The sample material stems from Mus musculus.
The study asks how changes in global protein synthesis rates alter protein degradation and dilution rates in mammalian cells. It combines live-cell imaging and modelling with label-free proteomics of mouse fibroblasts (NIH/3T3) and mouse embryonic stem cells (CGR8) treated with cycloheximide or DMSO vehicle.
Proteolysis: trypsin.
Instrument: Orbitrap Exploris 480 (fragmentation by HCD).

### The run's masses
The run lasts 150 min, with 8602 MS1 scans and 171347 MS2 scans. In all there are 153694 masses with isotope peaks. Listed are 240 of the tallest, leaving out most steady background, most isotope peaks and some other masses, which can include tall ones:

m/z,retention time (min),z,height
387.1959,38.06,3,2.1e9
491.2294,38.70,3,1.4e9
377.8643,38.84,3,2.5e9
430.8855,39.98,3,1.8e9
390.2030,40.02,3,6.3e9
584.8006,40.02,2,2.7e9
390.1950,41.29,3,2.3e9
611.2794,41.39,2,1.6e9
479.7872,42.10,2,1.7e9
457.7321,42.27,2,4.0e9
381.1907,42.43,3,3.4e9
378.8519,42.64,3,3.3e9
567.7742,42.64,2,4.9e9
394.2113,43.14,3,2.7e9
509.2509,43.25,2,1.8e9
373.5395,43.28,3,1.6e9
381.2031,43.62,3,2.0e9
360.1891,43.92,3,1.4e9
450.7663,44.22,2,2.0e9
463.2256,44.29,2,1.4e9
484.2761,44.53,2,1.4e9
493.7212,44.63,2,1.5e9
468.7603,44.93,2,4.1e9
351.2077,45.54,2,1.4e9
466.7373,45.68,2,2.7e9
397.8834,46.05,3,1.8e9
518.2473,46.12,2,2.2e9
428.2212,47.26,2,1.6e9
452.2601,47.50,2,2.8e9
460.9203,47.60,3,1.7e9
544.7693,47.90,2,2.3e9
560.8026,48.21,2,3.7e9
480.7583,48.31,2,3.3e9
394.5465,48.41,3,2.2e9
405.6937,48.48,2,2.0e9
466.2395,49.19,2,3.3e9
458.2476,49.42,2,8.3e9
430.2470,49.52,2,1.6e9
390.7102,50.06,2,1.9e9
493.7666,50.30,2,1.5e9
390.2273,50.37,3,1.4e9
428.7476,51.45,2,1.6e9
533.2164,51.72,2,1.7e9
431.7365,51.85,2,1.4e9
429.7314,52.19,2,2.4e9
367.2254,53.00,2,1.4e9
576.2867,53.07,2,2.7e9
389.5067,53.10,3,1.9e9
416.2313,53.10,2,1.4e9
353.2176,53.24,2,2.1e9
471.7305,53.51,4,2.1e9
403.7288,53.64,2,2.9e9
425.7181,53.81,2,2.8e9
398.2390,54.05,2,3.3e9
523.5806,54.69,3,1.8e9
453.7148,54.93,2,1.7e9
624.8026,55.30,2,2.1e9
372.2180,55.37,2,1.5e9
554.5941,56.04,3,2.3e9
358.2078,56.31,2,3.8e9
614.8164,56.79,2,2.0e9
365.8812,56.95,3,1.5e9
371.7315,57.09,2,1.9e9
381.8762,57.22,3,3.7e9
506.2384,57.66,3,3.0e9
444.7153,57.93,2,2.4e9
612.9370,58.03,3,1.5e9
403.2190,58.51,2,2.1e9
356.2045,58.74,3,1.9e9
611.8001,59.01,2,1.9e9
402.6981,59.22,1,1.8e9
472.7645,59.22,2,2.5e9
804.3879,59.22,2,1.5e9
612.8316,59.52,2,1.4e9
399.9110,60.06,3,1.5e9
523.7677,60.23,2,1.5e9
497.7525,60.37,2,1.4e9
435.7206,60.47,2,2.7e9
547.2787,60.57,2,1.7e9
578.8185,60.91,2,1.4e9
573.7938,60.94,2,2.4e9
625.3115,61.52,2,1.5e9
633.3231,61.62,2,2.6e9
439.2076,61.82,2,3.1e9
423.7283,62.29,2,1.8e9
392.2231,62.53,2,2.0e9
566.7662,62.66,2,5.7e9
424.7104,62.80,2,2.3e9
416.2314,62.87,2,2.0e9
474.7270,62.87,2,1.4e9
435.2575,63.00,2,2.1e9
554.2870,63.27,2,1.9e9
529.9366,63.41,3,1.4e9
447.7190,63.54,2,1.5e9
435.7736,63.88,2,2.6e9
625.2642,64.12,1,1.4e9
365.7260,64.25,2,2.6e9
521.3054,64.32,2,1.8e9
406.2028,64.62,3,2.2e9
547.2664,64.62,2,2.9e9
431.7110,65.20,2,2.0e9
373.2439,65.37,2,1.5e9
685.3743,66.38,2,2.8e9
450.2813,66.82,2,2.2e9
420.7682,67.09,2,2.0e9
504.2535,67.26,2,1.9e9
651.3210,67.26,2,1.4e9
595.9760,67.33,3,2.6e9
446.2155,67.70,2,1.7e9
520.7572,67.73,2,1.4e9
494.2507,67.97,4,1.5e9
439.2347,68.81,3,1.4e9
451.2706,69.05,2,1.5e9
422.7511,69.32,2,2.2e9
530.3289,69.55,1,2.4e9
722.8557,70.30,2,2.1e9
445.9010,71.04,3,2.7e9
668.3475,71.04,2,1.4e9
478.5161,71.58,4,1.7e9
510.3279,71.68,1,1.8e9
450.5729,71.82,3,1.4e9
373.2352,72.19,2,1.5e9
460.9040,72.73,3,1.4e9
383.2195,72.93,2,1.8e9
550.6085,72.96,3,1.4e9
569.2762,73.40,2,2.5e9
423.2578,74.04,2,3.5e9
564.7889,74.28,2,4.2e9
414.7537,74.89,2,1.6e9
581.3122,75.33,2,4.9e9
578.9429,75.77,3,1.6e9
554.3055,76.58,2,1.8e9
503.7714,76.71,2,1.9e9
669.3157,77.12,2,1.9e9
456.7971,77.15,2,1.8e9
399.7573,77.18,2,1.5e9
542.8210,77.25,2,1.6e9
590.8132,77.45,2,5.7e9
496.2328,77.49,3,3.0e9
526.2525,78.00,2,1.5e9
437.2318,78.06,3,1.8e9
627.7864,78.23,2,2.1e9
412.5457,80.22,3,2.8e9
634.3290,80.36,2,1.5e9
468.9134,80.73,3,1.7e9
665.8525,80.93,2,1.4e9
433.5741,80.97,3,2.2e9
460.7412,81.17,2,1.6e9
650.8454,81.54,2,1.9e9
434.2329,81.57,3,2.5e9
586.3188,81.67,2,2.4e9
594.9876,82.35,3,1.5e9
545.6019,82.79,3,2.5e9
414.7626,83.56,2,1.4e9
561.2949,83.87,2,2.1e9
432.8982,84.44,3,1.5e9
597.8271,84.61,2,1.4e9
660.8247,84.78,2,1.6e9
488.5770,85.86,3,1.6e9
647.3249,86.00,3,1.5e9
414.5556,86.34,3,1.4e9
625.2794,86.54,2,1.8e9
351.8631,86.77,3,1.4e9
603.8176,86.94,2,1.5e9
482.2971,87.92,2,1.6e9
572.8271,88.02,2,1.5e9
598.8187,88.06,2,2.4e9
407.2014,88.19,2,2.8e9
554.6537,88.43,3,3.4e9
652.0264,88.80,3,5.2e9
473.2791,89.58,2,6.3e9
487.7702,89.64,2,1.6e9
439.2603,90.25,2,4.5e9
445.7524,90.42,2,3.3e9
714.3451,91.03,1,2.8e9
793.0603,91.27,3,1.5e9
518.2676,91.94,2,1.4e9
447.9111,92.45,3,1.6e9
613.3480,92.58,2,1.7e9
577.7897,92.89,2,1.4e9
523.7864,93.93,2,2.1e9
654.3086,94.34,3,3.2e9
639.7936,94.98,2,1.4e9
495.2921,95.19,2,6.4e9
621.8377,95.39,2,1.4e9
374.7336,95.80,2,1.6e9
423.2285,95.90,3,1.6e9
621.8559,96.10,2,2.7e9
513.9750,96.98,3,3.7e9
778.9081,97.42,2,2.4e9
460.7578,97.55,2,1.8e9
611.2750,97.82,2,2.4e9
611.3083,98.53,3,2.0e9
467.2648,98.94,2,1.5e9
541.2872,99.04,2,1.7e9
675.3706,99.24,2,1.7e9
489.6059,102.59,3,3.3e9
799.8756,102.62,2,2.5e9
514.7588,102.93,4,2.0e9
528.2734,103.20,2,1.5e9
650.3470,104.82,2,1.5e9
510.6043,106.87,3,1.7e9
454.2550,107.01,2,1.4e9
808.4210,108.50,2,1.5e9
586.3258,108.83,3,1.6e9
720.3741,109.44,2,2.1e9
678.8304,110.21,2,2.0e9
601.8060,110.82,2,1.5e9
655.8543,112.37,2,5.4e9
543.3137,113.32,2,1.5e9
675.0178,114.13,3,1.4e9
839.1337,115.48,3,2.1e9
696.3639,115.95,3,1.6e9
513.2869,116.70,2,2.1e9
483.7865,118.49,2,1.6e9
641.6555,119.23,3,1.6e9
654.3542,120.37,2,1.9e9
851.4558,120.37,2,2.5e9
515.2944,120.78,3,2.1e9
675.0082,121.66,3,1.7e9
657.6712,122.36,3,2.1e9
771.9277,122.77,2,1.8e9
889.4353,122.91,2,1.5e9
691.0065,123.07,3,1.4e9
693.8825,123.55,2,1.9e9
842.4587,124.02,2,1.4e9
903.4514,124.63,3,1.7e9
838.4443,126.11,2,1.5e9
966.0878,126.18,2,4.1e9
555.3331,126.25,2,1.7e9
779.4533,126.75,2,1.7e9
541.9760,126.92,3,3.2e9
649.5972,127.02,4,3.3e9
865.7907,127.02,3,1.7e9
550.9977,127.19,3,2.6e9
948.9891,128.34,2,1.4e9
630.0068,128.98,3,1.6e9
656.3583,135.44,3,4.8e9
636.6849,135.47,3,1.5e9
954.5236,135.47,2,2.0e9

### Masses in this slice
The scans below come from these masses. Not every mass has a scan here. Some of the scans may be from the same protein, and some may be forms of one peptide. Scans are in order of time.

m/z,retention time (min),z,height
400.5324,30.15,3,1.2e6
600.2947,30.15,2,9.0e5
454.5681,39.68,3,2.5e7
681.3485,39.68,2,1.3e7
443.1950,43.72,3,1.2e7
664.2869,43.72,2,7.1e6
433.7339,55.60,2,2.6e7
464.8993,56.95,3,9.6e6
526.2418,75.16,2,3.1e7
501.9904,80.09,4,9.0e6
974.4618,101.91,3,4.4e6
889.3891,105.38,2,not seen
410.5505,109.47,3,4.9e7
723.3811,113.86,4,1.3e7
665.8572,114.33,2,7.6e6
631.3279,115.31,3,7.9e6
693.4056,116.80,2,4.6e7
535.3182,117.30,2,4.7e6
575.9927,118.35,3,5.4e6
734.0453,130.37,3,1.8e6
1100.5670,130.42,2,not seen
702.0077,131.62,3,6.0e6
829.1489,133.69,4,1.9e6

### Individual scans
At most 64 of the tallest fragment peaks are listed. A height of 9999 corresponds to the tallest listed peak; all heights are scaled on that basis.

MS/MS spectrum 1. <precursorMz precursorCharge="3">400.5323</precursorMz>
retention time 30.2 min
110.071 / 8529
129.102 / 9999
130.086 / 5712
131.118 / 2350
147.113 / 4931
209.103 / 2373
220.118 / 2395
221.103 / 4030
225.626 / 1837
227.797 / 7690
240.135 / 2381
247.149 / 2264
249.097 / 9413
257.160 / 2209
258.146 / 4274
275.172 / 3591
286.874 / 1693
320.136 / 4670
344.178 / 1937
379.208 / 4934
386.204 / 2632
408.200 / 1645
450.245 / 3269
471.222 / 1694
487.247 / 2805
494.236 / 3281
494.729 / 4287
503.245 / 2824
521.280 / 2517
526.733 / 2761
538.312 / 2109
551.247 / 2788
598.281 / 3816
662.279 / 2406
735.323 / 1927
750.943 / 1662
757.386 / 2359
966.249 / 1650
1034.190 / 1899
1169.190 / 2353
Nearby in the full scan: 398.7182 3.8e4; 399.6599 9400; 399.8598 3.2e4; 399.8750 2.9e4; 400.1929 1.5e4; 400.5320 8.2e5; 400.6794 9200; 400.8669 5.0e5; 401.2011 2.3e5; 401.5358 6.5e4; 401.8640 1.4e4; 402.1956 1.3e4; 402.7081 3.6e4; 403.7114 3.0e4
Matched peaks: 147.113 = y1 +K, 275.172 = y2 +Q, 551.247 = y4 +M(ox)E, 379.208 = b3 +LQH, 450.245 = b4 +A, 225.626 = b4 2+, 521.280 = b5 +A, 129.102 = y1-H2O, 130.086 = y1-NH3, 257.160 = y2-H2O, 258.146 = y2-NH3, 386.204 = y3-H2O, 487.247 = y4-CH4SO, 662.279 = y5-NH3, 757.386 = y7-CH4SO, 408.200 = int QHAA, 110.071 = H immonium
First choice: LQHAAQM(ox)EQK
Probability: 0.99
Alternative assignments: none close

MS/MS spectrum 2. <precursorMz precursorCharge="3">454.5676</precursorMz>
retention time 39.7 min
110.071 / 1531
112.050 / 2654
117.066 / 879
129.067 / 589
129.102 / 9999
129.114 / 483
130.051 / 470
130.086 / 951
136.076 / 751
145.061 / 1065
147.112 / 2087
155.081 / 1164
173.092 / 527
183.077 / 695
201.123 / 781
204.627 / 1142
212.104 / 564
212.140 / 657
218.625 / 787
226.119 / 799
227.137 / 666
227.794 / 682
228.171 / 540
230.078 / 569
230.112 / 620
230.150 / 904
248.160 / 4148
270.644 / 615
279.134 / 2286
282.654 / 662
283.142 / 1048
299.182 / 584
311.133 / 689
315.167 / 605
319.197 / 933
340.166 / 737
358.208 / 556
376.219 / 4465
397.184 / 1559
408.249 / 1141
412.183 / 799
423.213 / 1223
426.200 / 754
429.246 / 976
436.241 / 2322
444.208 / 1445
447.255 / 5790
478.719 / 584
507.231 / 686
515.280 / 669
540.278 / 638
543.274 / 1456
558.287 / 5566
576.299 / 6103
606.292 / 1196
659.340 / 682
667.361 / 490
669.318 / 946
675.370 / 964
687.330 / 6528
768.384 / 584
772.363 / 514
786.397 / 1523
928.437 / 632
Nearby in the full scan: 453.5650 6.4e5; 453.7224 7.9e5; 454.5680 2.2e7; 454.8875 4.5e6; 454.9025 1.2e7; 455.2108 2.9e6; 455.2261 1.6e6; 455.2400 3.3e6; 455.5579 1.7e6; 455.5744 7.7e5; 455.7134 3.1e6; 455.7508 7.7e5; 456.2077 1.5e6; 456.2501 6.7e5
Matched peaks: 147.112 = y1 +K, 248.160 = y2 +T, 319.197 = y3 +A, 376.219 = y4 +G, 447.255 = y5 +A, 576.299 = y6 +E, 675.370 = y7 +V, 145.061 = b2 +GS, 429.246 = b5 +VKG, 558.287 = b6 +E, 687.330 = b7 +E, 786.397 = b8 +V, 129.102 = y1-H2O, 130.086 = y1-NH3, 230.150 = y2-H2O, 358.208 = y4-H2O, 226.119 = b3-H2O, 540.278 = b6-H2O, 270.644 = b6-H2O 2+, 669.318 = b7-H2O, 768.384 = b8-H2O, 117.066 = a2, 129.067 = int AG, 155.081 = int AT-H2O, 173.092 = int AT, 212.104 = int GAT-H2O, 228.171 = int VK, 230.112 = int GAT, 315.167 = int KGE, 444.208 = int KGEE
First choice: GSVKGEEVEAGATK
Probability: 0.99
Alternative assignments: none close

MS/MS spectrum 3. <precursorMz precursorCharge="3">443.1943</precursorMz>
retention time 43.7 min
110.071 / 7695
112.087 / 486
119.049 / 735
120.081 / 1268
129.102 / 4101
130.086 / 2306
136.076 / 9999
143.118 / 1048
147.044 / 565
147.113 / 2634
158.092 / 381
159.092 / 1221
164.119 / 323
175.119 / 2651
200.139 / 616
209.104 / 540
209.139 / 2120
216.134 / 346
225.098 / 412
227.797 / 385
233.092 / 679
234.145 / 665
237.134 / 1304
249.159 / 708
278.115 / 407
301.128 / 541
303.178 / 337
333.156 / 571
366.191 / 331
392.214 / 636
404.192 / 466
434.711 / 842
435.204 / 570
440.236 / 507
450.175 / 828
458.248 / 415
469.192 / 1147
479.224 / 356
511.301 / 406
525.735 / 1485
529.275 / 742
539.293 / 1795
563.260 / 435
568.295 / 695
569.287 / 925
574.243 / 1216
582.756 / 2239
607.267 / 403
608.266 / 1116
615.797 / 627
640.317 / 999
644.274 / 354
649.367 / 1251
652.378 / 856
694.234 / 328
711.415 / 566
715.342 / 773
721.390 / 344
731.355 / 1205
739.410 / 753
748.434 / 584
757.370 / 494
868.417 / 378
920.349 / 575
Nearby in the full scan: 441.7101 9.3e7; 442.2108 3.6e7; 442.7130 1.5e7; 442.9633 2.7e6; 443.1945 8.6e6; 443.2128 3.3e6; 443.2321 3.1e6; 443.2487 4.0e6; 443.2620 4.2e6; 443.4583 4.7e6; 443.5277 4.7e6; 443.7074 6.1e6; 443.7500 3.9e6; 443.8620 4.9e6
Matched peaks: 175.119 = y1 +R, 450.175 = y3 +C(cam)D, 469.192 = y7 2+, 525.735 = y8 2+ +I, 582.756 = y9 2+ +N, 278.115 = b2 +YN, 158.092 = y1-NH3, 920.349 = y7-NH3, 574.243 = y9-NH3 2+, 112.087 = R-NH3 immonium, 136.076 = Y immonium
First choice: YNISREDC(cam)DR
Probability: 0.99
Alternative assignments: none close
Likely interfering peptide: LAHSAEMYHYQHQR (4+, m/z 443.46): 303.178 = y2, 440.236 = y3, 568.295 = y4, 731.355 = y5, 868.417 = y6

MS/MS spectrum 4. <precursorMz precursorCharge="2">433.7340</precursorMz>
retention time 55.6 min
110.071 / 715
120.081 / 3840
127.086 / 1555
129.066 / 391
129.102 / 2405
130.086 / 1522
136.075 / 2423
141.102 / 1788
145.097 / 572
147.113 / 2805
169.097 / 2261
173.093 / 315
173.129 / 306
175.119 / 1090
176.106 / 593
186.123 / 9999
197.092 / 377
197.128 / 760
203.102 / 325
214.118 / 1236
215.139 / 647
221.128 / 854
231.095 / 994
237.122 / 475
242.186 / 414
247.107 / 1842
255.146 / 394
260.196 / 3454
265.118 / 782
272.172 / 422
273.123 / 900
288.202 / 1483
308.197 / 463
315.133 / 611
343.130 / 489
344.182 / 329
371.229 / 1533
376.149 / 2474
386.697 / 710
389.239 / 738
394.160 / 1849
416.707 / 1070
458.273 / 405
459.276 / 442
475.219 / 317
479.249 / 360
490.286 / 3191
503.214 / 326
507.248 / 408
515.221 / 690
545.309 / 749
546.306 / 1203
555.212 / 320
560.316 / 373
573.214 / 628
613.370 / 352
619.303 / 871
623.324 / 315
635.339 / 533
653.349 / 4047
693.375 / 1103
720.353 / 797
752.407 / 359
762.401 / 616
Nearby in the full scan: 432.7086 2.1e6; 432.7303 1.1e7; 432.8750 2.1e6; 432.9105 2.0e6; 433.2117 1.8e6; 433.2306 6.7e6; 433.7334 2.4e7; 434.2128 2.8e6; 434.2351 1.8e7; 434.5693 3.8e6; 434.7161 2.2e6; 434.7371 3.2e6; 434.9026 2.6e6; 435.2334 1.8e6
Matched peaks: 147.113 = y1 +K, 260.196 = y2 +I, 389.239 = y3 +E, 490.286 = y4 +T, 653.349 = y5 +Y, 214.118 = b2 +NV, 720.353 = b6, 129.102 = y1-H2O, 130.086 = y1-NH3, 242.186 = y2-H2O, 371.229 = y3-H2O, 635.339 = y5-H2O, 197.092 = b2-NH3, 186.123 = a2, 203.102 = int TE-CO, 231.095 = int TE, 237.122 = int YT-CO, 247.107 = int YT-H2O, 265.118 = int YT, 344.182 = int TEI, 376.149 = int YTE-H2O, 394.160 = int YTE, 507.248 = int YTEI, 136.075 = Y immonium
First choice: NVYTEIK
Probability: 0.99
Alternative assignments: none close

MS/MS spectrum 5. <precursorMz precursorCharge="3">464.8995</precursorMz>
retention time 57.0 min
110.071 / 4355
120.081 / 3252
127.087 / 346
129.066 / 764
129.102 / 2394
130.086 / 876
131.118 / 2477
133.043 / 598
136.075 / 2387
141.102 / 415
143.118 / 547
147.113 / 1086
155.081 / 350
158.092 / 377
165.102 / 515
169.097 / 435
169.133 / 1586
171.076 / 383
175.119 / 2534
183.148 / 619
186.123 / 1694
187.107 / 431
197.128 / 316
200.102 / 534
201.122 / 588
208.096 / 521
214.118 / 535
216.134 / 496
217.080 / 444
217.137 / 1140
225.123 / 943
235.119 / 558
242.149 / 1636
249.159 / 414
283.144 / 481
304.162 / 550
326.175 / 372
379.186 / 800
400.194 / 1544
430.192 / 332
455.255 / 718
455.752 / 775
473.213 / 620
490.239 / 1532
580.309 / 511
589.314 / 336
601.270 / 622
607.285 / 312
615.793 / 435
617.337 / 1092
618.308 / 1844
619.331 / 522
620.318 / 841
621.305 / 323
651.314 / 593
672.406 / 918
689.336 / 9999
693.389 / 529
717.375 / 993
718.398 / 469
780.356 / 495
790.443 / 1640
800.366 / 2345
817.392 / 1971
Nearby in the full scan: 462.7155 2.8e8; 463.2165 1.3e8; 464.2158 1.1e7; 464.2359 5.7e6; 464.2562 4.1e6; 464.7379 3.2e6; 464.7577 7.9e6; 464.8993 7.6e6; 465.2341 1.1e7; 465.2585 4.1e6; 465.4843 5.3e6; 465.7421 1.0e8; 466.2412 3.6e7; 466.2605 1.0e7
Matched peaks: 147.113 = y1 +K, 620.318 = y5, 717.375 = y6 +P, 129.102 = y1-H2O, 130.086 = y1-NH3, 217.137 = a2, 133.043 = C(cam) immonium
First choice: LMLGTC(cam)PTKEDK
Probability: 0.90
Alternative assignments: none close

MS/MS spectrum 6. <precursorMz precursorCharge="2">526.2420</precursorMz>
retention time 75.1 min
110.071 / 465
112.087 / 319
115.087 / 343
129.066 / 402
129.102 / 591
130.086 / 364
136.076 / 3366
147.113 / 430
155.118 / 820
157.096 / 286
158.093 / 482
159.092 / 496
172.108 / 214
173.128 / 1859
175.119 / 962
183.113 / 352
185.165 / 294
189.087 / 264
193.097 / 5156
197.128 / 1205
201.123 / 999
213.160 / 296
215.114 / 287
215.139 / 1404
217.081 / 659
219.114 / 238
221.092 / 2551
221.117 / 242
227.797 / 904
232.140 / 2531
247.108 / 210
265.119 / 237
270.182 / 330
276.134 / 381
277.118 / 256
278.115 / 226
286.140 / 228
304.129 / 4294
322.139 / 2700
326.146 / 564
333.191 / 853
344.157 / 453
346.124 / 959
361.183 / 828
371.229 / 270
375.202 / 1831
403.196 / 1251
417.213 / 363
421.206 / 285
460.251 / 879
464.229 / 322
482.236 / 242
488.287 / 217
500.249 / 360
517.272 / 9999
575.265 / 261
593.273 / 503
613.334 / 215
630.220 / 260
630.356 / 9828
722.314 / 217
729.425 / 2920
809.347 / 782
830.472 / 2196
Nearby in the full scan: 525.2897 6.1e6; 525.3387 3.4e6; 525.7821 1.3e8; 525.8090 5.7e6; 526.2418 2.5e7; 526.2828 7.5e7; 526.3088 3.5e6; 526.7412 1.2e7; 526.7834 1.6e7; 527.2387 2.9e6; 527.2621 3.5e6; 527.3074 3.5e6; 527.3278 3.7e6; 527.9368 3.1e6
Matched peaks: 147.113 = y1 +K, 333.191 = y2 +W, 464.229 = y3 +M, 593.273 = y4 +E, 722.314 = y5 +E, 809.347 = y6 +S, 129.102 = y1-H2O, 130.086 = y1-NH3, 575.265 = y4-H2O, 215.139 = a2, 159.092 = W immonium
First choice: EISEEMWK
Probability: 0.90
Alternative assignments: none close
Likely interfering peptide: GYTVLGVEGR (2+, m/z 525.78): 175.119 = y1, 221.092 = b2, 232.140 = y2, 322.139 = b3, 361.183 = y3, 421.206 = b4, 460.251 = y4, 517.272 = y5, 630.356 = y6, 729.425 = y7, 830.472 = y8

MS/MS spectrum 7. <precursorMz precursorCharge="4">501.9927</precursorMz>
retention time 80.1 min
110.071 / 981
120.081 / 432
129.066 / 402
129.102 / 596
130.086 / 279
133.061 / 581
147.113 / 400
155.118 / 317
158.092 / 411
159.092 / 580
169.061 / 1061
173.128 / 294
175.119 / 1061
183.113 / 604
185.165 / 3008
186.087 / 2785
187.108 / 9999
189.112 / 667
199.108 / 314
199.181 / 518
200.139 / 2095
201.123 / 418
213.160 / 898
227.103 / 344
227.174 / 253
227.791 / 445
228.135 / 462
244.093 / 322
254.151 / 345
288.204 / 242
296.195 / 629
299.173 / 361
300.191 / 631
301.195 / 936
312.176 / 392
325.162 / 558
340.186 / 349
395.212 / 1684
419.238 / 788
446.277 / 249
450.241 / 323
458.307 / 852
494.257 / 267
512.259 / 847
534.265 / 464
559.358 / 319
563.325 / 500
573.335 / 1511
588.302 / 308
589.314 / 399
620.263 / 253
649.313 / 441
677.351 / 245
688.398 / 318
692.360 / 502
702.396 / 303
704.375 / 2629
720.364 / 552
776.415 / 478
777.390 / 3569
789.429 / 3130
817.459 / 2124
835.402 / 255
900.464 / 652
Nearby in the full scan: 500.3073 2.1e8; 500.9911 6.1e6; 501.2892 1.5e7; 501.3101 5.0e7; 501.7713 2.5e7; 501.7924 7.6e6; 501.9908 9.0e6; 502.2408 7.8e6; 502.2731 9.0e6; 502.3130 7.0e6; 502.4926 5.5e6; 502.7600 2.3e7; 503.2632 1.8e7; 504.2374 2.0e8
Matched peaks: 175.119 = y1 +R, 312.176 = y2 +H, 512.259 = y4 +AE, 649.313 = y5 +H, 325.162 = y5 2+, 835.402 = y6 +W, 588.302 = y9 2+ +IQV, 244.093 = b2 +DQ, 158.092 = y1-NH3, 494.257 = y4-H2O, 110.071 = H immonium, 159.092 = W immonium
First choice: DQWEDRIQVWHAEHR
Probability: 0.90
Alternative assignments: none close
Likely interfering peptide: GQIMDAVIR (2+, m/z 501.77): 186.087 = b2, 288.204 = y2, 299.173 = b3, 458.307 = y4, 573.335 = y5, 704.375 = y6, 817.459 = y7

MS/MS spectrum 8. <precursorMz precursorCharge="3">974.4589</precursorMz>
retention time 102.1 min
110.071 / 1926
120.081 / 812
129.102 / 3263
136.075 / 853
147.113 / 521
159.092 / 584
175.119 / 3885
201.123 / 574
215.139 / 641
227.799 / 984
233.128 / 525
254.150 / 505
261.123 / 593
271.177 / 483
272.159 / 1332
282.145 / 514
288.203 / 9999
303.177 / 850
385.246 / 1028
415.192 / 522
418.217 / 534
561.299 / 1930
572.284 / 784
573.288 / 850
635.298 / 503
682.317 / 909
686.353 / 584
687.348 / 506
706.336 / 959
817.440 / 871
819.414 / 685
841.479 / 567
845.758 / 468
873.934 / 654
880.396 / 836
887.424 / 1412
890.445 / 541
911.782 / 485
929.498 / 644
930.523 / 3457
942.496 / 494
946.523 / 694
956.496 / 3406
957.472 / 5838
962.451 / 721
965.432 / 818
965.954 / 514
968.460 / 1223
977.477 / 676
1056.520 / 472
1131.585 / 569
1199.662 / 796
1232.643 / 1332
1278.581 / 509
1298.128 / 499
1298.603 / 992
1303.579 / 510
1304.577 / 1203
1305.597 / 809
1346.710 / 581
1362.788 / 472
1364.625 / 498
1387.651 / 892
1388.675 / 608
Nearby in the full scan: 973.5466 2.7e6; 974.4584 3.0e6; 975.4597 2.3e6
Matched peaks: 175.119 = y1 +R, 635.298 = y5, 706.336 = y6 +A, 819.414 = y7 +I, 890.445 = y8 +A, 977.477 = y9 +S, 1278.581 = y11 +DW, 1388.675 = y26 2+, 887.424 = b9, 573.288 = y10-H2O 2+, 1364.625 = b27-H2O 2+, 968.460 = parent-NH3 3+, 159.092 = W immonium
First choice: SGARGELTDPTGSGLDQDWSAIAATQC(cam)R with an M+1 precursor
Probability: 0.90
Alternative assignments: none close

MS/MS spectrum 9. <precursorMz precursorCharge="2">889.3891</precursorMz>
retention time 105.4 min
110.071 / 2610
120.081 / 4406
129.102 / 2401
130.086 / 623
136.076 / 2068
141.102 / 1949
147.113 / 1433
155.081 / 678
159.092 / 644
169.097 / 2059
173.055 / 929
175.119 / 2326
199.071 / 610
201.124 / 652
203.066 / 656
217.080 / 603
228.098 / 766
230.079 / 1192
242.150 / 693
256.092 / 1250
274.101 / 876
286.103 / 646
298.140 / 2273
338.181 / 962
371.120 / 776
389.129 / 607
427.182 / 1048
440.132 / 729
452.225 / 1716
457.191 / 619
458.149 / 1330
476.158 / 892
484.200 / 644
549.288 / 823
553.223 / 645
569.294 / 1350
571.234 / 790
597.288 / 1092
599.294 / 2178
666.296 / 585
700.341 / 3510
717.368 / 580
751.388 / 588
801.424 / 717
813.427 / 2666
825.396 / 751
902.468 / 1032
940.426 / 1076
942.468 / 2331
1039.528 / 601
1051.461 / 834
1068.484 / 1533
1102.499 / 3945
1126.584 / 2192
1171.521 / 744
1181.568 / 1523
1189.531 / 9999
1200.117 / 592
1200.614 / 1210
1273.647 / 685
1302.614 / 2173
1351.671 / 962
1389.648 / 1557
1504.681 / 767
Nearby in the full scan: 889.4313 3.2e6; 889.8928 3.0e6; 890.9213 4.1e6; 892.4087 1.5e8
Matched peaks: 175.119 = y1 +R, 338.181 = y2 +Y, 452.225 = y3 +N, 599.294 = y4 +F, 700.341 = y5 +T, 813.427 = y6 +L, 942.468 = y7 +E, 1102.499 = y8 +C(cam), 1189.531 = y9 +S, 1302.614 = y10 +L, 1389.648 = y11 +S, 1504.681 = y12 +D, 173.055 = b2 +DG, 274.101 = b3 +T, 389.129 = b4 +D, 476.158 = b5 +S, 1171.521 = y9-H2O, 256.092 = b3-H2O, 371.120 = b4-H2O, 458.149 = b5-H2O, 571.234 = b6-H2O, 199.071 = int TD-H2O, 201.124 = int SL, 203.066 = int DS, 217.080 = int TD, 120.081 = F immonium, 136.076 = Y immonium
First choice: DGTDSLSC(cam)ELTFNYR
Probability: 0.99
Alternative assignments: none close

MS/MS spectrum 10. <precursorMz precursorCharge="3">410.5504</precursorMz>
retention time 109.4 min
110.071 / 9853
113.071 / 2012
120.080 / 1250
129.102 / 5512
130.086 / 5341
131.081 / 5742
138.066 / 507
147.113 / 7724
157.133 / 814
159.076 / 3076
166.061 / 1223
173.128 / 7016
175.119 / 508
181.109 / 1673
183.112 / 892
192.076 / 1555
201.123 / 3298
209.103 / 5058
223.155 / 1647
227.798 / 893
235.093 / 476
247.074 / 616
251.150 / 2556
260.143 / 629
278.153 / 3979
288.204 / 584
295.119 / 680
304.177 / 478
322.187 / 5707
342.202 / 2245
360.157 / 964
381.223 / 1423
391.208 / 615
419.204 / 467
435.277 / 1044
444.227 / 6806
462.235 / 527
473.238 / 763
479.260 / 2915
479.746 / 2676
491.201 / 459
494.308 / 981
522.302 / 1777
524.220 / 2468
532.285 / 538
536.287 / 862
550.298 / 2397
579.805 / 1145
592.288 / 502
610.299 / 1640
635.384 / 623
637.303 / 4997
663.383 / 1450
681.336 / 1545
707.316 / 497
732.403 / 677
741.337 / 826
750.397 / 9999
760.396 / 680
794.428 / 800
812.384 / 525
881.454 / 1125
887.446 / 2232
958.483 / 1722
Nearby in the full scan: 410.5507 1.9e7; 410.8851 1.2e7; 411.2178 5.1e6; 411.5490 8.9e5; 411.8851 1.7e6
Matched peaks: 147.113 = y1 +K, 278.153 = y2 +M, 524.220 = y4 +DM, 637.303 = y5 +L, 887.446 = y7 +HL, 444.227 = y7 2+, 958.483 = y8 +A, 479.746 = y8 2+, 536.287 = y9 2+ +L, 579.805 = y10 2+ +S, 159.076 = b2 +AS, 129.102 = y1-H2O, 130.086 = y1-NH3, 260.143 = y2-H2O, 131.081 = a2, 173.128 = int SL-CO, 181.109 = int AH-CO, 183.112 = int SL-H2O, 201.123 = int SL, 209.103 = int AH, 223.155 = int HL-CO, 247.074 = int DM, 251.150 = int HL, 322.187 = int LAH, 342.202 = int LLD, 360.157 = int LDM, 479.260 = int HLLD, 491.201 = int LDMM, 110.071 = H immonium
First choice: ASLAHLLDMMK
Probability: 0.99
Alternative assignments: none close

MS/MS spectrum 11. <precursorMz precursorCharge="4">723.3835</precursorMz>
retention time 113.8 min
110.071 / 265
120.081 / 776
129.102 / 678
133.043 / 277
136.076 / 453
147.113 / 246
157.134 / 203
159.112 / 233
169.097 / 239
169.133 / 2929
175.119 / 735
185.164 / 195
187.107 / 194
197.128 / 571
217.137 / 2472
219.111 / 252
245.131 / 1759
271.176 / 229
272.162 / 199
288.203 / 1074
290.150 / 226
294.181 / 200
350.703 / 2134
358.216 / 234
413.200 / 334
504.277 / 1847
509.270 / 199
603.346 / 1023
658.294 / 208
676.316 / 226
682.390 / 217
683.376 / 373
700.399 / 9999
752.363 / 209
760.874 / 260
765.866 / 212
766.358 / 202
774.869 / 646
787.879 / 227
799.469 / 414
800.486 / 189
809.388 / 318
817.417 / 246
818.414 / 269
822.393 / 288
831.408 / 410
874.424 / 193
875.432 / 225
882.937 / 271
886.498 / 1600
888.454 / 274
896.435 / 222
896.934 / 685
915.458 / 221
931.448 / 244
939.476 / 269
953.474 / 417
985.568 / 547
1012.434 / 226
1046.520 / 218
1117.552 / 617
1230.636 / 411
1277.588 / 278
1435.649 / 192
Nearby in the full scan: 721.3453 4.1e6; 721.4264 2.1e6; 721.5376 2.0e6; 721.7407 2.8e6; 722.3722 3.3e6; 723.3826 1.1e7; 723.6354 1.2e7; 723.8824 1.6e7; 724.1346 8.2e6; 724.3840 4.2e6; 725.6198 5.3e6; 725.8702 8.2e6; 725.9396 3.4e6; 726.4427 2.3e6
Matched peaks: 175.119 = y1 +R, 288.203 = y2 +I, 504.277 = y4 +SE, 603.346 = y5 +V, 700.399 = y6 +P, 350.703 = y6 2+, 799.469 = y7 +V, 886.498 = y8 +S, 985.568 = y9 +V, 245.131 = b2 +LM, 358.216 = b3 +L, 676.316 = b6 +GTC(cam), 874.424 = b8 +PT, 752.363 = b13 2+, 787.879 = b14 2+ +A, 896.934 = b16 2+ +FA, 953.474 = b17 2+ +I, 1046.520 = b19 2+ +VS, 271.176 = y2-NH3, 682.390 = y6-H2O, 683.376 = y6-NH3, 217.137 = a2, 159.112 = int VS-CO, 169.097 = int VS-H2O, 169.133 = int VP-CO, 187.107 = int VS, 197.128 = int VP, 219.111 = int AF, 272.162 = int LGT, 290.150 = int AFA, 413.200 = int PVSE, 120.081 = F immonium, 133.043 = C(cam) immonium
First choice: LMLGTC(cam)PTKEDKEAFAIVSVPVSEIR
Probability: 0.99
Alternative assignments: none close

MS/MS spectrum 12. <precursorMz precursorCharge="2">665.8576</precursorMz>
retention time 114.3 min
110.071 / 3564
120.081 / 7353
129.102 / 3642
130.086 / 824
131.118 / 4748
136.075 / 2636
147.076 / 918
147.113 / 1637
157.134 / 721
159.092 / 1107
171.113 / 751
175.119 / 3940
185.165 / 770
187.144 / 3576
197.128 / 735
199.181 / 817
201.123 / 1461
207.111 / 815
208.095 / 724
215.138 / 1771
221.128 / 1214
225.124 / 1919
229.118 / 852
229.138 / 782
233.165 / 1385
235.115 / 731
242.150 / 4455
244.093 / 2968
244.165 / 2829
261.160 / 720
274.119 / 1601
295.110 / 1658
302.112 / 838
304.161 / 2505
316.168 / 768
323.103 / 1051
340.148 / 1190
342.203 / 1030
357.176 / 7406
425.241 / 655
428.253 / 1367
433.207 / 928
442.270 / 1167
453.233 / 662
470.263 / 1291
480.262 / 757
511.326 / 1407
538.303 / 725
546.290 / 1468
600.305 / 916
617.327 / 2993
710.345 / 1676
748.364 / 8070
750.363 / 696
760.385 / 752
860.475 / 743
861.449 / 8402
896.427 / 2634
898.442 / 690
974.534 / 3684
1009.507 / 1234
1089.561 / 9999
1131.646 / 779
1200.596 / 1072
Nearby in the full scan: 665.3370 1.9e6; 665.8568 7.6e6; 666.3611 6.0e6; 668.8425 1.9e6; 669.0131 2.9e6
Matched peaks: 175.119 = y1 +R, 304.161 = y2 +E, 433.207 = y3 +E, 546.290 = y4 +L, 617.327 = y5 +A, 748.364 = y6 +M, 861.449 = y7 +I, 974.534 = y8 +I, 1089.561 = y9 +D, 242.150 = b2 +LQ, 357.176 = b3 +D, 470.263 = b4 +I, 600.305 = y5-NH3, 1200.596 = y10-NH3, 225.124 = b2-NH3, 340.148 = b3-NH3, 453.233 = b4-NH3, 201.123 = int DI-CO, 229.118 = int DI, 244.093 = int QD, 316.168 = int IMA, 342.203 = int DII
First choice: LQDIIMALEER
Probability: 0.99
Alternative assignments: none close

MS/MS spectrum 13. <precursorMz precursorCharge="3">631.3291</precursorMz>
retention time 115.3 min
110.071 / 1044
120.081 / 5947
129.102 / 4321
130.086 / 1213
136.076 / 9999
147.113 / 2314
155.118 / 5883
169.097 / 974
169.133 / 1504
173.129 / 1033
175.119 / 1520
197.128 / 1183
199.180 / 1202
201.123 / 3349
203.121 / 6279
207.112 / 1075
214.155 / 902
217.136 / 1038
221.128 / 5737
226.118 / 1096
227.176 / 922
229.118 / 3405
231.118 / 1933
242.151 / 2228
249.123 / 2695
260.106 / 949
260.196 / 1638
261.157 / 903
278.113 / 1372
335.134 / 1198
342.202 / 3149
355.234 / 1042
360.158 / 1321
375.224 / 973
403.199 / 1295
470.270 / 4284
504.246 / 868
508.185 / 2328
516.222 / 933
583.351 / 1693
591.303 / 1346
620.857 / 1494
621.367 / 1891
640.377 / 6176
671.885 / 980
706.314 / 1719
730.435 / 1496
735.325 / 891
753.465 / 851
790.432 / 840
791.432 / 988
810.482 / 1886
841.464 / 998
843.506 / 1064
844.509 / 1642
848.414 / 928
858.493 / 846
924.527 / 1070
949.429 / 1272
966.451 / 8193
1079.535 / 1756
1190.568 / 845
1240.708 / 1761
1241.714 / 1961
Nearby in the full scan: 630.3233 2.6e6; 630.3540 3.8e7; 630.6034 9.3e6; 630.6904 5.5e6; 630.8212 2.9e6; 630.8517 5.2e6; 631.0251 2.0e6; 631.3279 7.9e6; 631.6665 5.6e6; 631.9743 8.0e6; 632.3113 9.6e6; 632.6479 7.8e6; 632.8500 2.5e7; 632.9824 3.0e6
Matched peaks: 147.113 = y1 +K, 261.157 = y2 +N, 591.303 = y5 +KSD, 966.451 = y8 +PYD, 1079.535 = y9 +I, 231.118 = b2 +VM, 129.102 = y1-H2O, 130.086 = y1-NH3, 949.429 = y8-NH3, 1190.568 = y10-NH3, 203.121 = a2, 342.202 = int LDL, 355.234 = int LLQ, 360.158 = int MLD, 504.246 = int PYDK, 136.076 = Y immonium
First choice: VMLDLLQIPYDKSDNK
Probability: 0.90
Alternative assignments: none close
Likely interfering peptide: MQQQLDEYQELLDIK (3+, m/z 631.98): 260.106 = b2, 260.196 = y2, 375.224 = y3, 516.222 = b4, 730.435 = y6, 858.493 = y7

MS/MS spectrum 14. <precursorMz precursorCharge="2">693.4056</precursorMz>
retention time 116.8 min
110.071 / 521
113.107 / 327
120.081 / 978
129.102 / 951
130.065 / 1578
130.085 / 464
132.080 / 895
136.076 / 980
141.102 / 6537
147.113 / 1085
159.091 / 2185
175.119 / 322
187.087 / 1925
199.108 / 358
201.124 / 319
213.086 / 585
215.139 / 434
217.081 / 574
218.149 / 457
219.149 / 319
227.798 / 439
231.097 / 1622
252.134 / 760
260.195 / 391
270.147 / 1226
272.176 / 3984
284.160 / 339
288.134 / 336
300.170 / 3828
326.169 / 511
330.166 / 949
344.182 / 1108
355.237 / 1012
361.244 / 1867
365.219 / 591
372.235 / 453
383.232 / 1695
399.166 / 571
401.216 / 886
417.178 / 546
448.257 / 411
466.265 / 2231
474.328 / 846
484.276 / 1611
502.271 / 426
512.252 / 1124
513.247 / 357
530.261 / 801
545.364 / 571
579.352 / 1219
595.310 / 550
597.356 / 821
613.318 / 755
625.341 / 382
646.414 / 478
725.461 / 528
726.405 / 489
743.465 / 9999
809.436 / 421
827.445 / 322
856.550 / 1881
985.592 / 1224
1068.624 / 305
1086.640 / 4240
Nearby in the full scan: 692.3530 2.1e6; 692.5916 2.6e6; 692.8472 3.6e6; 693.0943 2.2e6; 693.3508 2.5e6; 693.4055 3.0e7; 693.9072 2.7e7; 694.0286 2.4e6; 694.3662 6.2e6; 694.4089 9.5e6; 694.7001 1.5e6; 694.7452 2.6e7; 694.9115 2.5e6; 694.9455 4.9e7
Matched peaks: 147.113 = y1 +K, 260.195 = y2 +I, 361.244 = y3 +T, 474.328 = y4 +I, 545.364 = y5 +A, 646.414 = y6 +T, 743.465 = y7 +P, 372.235 = y7 2+, 856.550 = y8 +I, 985.592 = y9 +E, 1086.640 = y10 +T, 300.170 = b2 +LW, 401.216 = b3 +T, 530.261 = b4 +E, 129.102 = y1-H2O, 130.085 = y1-NH3, 725.461 = y7-H2O, 1068.624 = y10-H2O, 512.252 = b4-H2O, 272.176 = a2, 199.108 = int PT, 213.086 = int TE-H2O, 215.139 = int IT, 231.097 = int TE, 252.134 = int PTA-H2O, 270.147 = int PTA, 288.134 = int WT, 326.169 = int TEI-H2O, 344.182 = int TEI, 399.166 = int WTE-H2O, 417.178 = int WTE, 484.276 = int PTAIT, 597.356 = int PTAITI, 159.091 = W immonium
First choice: LWTEIPTAITIK
Probability: 0.99
Alternative assignments: none close

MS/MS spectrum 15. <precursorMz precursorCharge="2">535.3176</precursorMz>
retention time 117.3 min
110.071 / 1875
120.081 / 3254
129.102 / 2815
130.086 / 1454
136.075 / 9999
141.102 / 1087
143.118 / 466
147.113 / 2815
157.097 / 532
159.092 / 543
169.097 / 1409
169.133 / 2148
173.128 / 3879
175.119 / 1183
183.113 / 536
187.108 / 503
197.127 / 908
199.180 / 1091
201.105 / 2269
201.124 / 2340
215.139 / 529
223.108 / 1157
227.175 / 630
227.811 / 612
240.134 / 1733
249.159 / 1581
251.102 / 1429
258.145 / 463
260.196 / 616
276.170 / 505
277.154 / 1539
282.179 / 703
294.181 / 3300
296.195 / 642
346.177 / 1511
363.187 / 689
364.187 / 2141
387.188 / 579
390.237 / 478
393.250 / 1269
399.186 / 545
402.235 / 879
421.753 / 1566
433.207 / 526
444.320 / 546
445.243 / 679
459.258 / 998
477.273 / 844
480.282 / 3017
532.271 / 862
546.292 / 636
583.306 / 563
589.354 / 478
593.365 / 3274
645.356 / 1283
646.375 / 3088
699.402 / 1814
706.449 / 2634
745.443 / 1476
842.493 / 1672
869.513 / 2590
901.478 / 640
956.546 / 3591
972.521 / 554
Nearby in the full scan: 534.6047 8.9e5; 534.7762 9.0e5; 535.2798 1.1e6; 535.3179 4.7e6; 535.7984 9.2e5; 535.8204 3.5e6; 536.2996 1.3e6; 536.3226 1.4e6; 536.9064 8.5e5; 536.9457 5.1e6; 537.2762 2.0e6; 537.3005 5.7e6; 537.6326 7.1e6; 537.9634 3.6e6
Matched peaks: 147.113 = y1 +K, 294.181 = y2 +F, 393.250 = y3 +V, 480.282 = y4 +S, 593.365 = y5 +L, 706.449 = y6 +L, 869.513 = y7 +Y, 956.546 = y8 +S, 201.124 = b2 +IS, 364.187 = b3 +Y, 477.273 = b4 +L, 129.102 = y1-H2O, 130.086 = y1-NH3, 276.170 = y2-H2O, 277.154 = y2-NH3, 183.113 = b2-H2O, 346.177 = b3-H2O, 459.258 = b4-H2O, 173.128 = a2, 169.097 = int SV-H2O, 187.108 = int SV, 199.180 = int LL-CO, 223.108 = int SY-CO, 227.175 = int LL, 251.102 = int SY, 390.237 = int YLL, 120.081 = F immonium, 136.075 = Y immonium
First choice: ISYLLSVFK
Probability: 0.99
Alternative assignments: none close

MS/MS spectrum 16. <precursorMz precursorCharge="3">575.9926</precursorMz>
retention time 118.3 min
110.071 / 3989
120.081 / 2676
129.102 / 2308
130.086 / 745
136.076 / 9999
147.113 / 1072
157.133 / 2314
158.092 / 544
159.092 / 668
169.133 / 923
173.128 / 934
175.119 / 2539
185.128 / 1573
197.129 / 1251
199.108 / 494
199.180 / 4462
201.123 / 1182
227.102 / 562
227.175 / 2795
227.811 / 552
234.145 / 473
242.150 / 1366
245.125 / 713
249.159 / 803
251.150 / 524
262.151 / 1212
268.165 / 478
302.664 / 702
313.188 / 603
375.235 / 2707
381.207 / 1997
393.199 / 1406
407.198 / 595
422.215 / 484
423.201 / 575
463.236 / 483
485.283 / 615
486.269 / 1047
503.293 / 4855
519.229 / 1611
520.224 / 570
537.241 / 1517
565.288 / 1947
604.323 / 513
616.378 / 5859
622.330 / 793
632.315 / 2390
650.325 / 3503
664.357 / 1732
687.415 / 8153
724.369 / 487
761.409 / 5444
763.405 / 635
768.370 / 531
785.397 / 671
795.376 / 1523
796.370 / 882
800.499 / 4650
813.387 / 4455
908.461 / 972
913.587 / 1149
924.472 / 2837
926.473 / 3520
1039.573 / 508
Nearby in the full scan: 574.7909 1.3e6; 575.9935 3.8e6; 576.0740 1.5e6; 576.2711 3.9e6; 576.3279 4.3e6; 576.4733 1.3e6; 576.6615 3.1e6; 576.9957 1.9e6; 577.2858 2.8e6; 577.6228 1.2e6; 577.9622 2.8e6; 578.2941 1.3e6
Matched peaks: 175.119 = y1 +R, 262.151 = y2 +S, 375.235 = y3 +L, 503.293 = y4 +Q, 616.378 = y5 +L, 687.415 = y6 +A, 800.499 = y7 +L, 913.587 = y8 +I, 423.201 = b4, 537.241 = b5 +N, 650.325 = b6 +I, 813.387 = b7 +Y, 407.198 = b7 2+, 926.473 = b8 +I, 158.092 = y1-NH3, 245.125 = y2-NH3, 485.283 = y4-H2O, 486.269 = y4-NH3, 519.229 = b5-H2O, 632.315 = b6-H2O, 795.376 = b7-H2O, 796.370 = b7-NH3, 908.461 = b8-H2O, 201.123 = a2, 622.330 = a6, 785.397 = a7, 157.133 = int LA-CO, 185.128 = int LA, 199.180 = int IL-CO, 227.175 = int IL, 242.150 = int LQ, 313.188 = int ALQ, 422.215 = int GHNI, 110.071 = H immonium, 136.076 = Y immonium
First choice: EVGHNIYILALQLSR
Probability: 0.99
Alternative assignments: none close

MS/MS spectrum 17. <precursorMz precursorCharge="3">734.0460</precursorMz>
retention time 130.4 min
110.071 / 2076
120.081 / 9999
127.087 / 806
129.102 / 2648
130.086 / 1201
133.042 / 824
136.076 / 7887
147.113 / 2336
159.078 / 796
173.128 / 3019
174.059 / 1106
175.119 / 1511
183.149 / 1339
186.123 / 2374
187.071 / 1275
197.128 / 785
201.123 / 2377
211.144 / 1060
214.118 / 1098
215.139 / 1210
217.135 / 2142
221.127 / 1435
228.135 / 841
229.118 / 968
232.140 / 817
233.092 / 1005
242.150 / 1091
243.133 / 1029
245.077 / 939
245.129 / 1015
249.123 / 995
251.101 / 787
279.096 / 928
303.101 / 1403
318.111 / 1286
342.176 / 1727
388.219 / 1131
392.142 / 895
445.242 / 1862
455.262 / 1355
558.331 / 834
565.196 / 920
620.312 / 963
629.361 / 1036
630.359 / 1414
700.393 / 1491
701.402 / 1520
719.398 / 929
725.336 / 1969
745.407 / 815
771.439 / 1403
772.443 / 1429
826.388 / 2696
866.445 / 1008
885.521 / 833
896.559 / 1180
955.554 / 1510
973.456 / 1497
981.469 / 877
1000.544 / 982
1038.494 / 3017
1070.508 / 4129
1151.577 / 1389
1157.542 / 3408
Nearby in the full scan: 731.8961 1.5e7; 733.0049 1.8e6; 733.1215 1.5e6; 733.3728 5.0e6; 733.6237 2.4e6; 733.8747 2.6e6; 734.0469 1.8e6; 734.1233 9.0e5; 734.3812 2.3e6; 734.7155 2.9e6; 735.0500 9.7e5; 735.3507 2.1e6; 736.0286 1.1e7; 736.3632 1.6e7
Matched peaks: 175.119 = y1 +R, 232.140 = y2 +G, 725.336 = y6, 826.388 = y7 +T, 973.456 = y8 +F, 1070.508 = y9 +P, 1157.542 = y10 +S, 214.118 = b2 +NV, 342.176 = b3 +Q, 455.262 = b4 +L, 186.123 = a2, 445.242 = int FISP, 120.081 = F immonium, 133.042 = C(cam) immonium, 136.076 = Y immonium
First choice: NVQLLSQFISPFTGC(cam)IYGR
Probability: 0.99
Alternative assignments: none close

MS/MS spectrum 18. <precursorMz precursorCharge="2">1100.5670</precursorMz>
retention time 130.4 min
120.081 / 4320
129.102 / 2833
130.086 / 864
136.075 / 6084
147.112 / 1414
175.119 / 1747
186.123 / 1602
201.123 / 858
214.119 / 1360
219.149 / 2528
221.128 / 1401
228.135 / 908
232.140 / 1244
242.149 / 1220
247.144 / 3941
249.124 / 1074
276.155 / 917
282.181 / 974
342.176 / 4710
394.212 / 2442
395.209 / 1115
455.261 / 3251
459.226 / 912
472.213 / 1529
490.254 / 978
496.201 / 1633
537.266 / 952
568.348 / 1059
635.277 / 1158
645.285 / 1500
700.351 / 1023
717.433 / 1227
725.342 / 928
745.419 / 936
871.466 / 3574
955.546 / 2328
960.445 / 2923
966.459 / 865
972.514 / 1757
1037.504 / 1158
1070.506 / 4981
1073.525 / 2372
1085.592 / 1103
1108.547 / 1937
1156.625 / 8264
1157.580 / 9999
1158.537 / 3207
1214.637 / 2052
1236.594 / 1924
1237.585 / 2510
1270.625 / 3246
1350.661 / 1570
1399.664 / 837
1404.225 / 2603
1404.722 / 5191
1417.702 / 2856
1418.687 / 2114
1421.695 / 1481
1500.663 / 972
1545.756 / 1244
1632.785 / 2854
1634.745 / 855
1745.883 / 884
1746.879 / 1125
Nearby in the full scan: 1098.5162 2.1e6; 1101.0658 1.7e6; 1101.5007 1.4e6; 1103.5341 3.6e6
Same neutral mass as scan 17, in a different charge state and at about the same time. The peaks in common include that scan's b2, b3, b4, y1, y2, y6 and y9.
Matched peaks: 175.119 = y1 +R, 232.140 = y2 +G, 395.209 = y3 +Y, 725.342 = y6 +GC(cam)I, 1070.506 = y9 +PFT, 1270.625 = y11 +IS, 1417.702 = y12 +F, 1545.756 = y13 +Q, 1632.785 = y14 +S, 1745.883 = y15 +L, 214.119 = b2 +NV, 342.176 = b3 +Q, 455.261 = b4 +L, 568.348 = b5 +L, 1399.664 = y12-H2O, 700.351 = y12-H2O 2+, 186.123 = a2, 120.081 = F immonium, 136.075 = Y immonium, 1746.879 = y15 13C
First choice: NVQLLSQFISPFTGC(cam)IYGR
Probability: 0.99
Alternative assignments: none close
Likely interfering peptide: RAEDYPIDLYYLMDLSYSMKDDLENVK (3+, m/z 1100.53): 147.112 = y1, 472.213 = b4, 635.277 = b5, 960.445 = b8, 1073.525 = b9, 1236.594 = b10

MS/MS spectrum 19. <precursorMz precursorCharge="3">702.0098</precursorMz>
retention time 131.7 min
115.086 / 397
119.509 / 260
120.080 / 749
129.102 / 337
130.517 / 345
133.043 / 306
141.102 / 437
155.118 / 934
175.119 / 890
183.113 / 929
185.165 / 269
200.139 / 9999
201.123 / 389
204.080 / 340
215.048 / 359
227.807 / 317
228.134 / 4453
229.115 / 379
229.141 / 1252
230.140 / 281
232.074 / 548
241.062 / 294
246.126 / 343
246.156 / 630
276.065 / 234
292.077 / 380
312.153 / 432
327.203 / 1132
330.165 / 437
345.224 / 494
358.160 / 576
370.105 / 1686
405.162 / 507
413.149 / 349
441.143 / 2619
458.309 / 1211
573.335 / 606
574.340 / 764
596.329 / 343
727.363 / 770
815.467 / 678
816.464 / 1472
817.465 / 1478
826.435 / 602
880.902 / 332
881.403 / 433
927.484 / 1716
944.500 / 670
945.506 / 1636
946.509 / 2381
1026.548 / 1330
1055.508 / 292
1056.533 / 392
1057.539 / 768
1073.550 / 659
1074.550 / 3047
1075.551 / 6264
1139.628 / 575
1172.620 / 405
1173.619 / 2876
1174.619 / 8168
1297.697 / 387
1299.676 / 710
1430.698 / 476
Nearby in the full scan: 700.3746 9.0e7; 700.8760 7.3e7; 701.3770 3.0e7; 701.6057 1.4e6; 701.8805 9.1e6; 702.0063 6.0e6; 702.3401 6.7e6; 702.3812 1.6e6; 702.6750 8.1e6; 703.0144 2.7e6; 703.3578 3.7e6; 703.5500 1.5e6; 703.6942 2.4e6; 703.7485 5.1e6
Matched peaks: 175.119 = y1 +R, 345.224 = y3 +GL, 596.329 = y5 +NH, 727.363 = y6 +M, 826.435 = y7 +V, 927.484 = y8 +T, 1026.548 = y9 +V, 1139.628 = y10 +I, 1299.676 = y11 +C(cam), 1430.698 = y12 +M, 232.074 = b2 +AC(cam), 204.080 = a2, 133.043 = C(cam) immonium
First choice: AC(cam)DTLLMC(cam)IVTVMNHGLR
Probability: 0.90
Alternative assignments: none close

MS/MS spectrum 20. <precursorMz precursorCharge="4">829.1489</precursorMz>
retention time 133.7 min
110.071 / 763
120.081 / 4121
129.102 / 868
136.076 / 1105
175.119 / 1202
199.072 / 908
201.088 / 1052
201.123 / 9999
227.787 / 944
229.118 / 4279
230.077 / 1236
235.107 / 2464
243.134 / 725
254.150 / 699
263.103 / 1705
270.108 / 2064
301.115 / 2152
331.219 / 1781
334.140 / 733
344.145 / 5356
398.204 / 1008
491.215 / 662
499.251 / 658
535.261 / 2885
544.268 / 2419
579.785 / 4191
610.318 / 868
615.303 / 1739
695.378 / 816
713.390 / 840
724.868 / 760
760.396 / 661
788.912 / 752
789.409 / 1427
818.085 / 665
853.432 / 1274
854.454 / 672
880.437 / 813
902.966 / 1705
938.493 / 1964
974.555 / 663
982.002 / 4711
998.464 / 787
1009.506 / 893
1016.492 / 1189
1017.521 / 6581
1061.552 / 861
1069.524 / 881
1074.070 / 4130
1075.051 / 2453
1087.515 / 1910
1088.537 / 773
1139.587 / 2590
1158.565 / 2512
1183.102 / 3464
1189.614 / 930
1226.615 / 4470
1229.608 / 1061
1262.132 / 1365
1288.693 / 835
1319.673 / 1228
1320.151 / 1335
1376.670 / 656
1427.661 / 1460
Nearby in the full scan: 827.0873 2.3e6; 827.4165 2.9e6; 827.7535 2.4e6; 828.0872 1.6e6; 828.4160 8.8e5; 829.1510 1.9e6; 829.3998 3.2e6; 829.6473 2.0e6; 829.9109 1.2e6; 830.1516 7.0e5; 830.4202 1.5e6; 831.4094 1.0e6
Matched peaks: 175.119 = y1 +R, 331.219 = y2 +R, 724.868 = y12 2+, 788.912 = y13 2+ +K, 853.432 = y14 2+ +E, 902.966 = y15 2+ +V, 938.493 = y16 2+ +A, 982.002 = y17 2+ +S, 1017.521 = y18 2+ +A, 1074.070 = y19 2+ +L, 1139.587 = y20 2+ +M, 1183.102 = y21 2+ +S, 1226.615 = y22 2+ +S, 818.085 = y22 3+, 1262.132 = y23 2+ +A, 1376.670 = y25 2+ +ND, 229.118 = b2 +DL, 344.145 = b3 +D, 491.215 = b4 +F, 201.123 = a2, 230.077 = int ND, 235.107 = int DF-CO, 263.103 = int DF, 301.115 = int AND, 334.140 = int DFA, 120.081 = F immonium, 789.409 = y13 2+ 13C
First choice: DLDFANDASSMLASAVEKLNEGFISQNDRR
Probability: 0.99
Alternative assignments: none close

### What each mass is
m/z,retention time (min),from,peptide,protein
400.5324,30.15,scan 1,LQHAAQM(ox)EQK,Itpr3
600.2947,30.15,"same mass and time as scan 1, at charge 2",LQHAAQM(ox)EQK,Itpr3
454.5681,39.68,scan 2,GSVKGEEVEAGATK,Itpr3
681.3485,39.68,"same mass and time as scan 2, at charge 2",GSVKGEEVEAGATK,Itpr3
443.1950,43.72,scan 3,YNISREDC(cam)DR,Acaa2
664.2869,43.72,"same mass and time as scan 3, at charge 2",YNISREDC(cam)DR,Acaa2
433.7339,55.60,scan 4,NVYTEIK,Itpr3 (or a close relative)
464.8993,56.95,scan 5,LMLGTC(cam)PTKEDK,Itpr3
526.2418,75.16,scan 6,EISEEMWK,H60a
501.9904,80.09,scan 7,DQWEDRIQVWHAEHR,Ezr
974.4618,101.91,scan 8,SGARGELTDPTGSGLDQDWSAIAATQC(cam)R with an M+1 precursor,Itpr3
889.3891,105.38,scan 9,DGTDSLSC(cam)ELTFNYR,H60a
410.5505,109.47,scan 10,ASLAHLLDMMK,Itpr3
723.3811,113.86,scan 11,LMLGTC(cam)PTKEDKEAFAIVSVPVSEIR,Itpr3
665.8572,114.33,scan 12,LQDIIMALEER,Itpr3
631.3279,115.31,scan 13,VMLDLLQIPYDKSDNK,Itpr3
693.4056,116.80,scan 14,LWTEIPTAITIK,Itpr3
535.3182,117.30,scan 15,ISYLLSVFK,Itpr3
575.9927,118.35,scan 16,EVGHNIYILALQLSR,Itpr3
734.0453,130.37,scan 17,NVQLLSQFISPFTGC(cam)IYGR,Mrps18c
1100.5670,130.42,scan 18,NVQLLSQFISPFTGC(cam)IYGR,Mrps18c
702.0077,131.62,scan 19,AC(cam)DTLLMC(cam)IVTVMNHGLR,Itpr3
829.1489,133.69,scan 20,DLDFANDASSMLASAVEKLNEGFISQNDRR,Itpr3

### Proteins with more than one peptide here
- Scans 1, 2, 4, 5, 8, 10, 11, 12, 13, 14, 15, 16, 19 and 20: 14 peptides of Inositol 1,4,5-trisphosphate-gated calcium channel ITPR3 (Itpr3, P70227). These scans cover residues 93-102, 415-470, 802-813, 987-995, 1132-1145, 1205-1220, 1340-1350, 1380-1386, 1595-1605, 1700-1727, 2047-2061 and 2453-2470 of its 2670 residues. 1 of the peptides could also come from a close relative.
- Scans 6 and 9: 2 peptides of Histocompatibility antigen 60a (H60a, Q3TDZ7). These scans cover residues 30-44 and 82-89 of its 262 residues.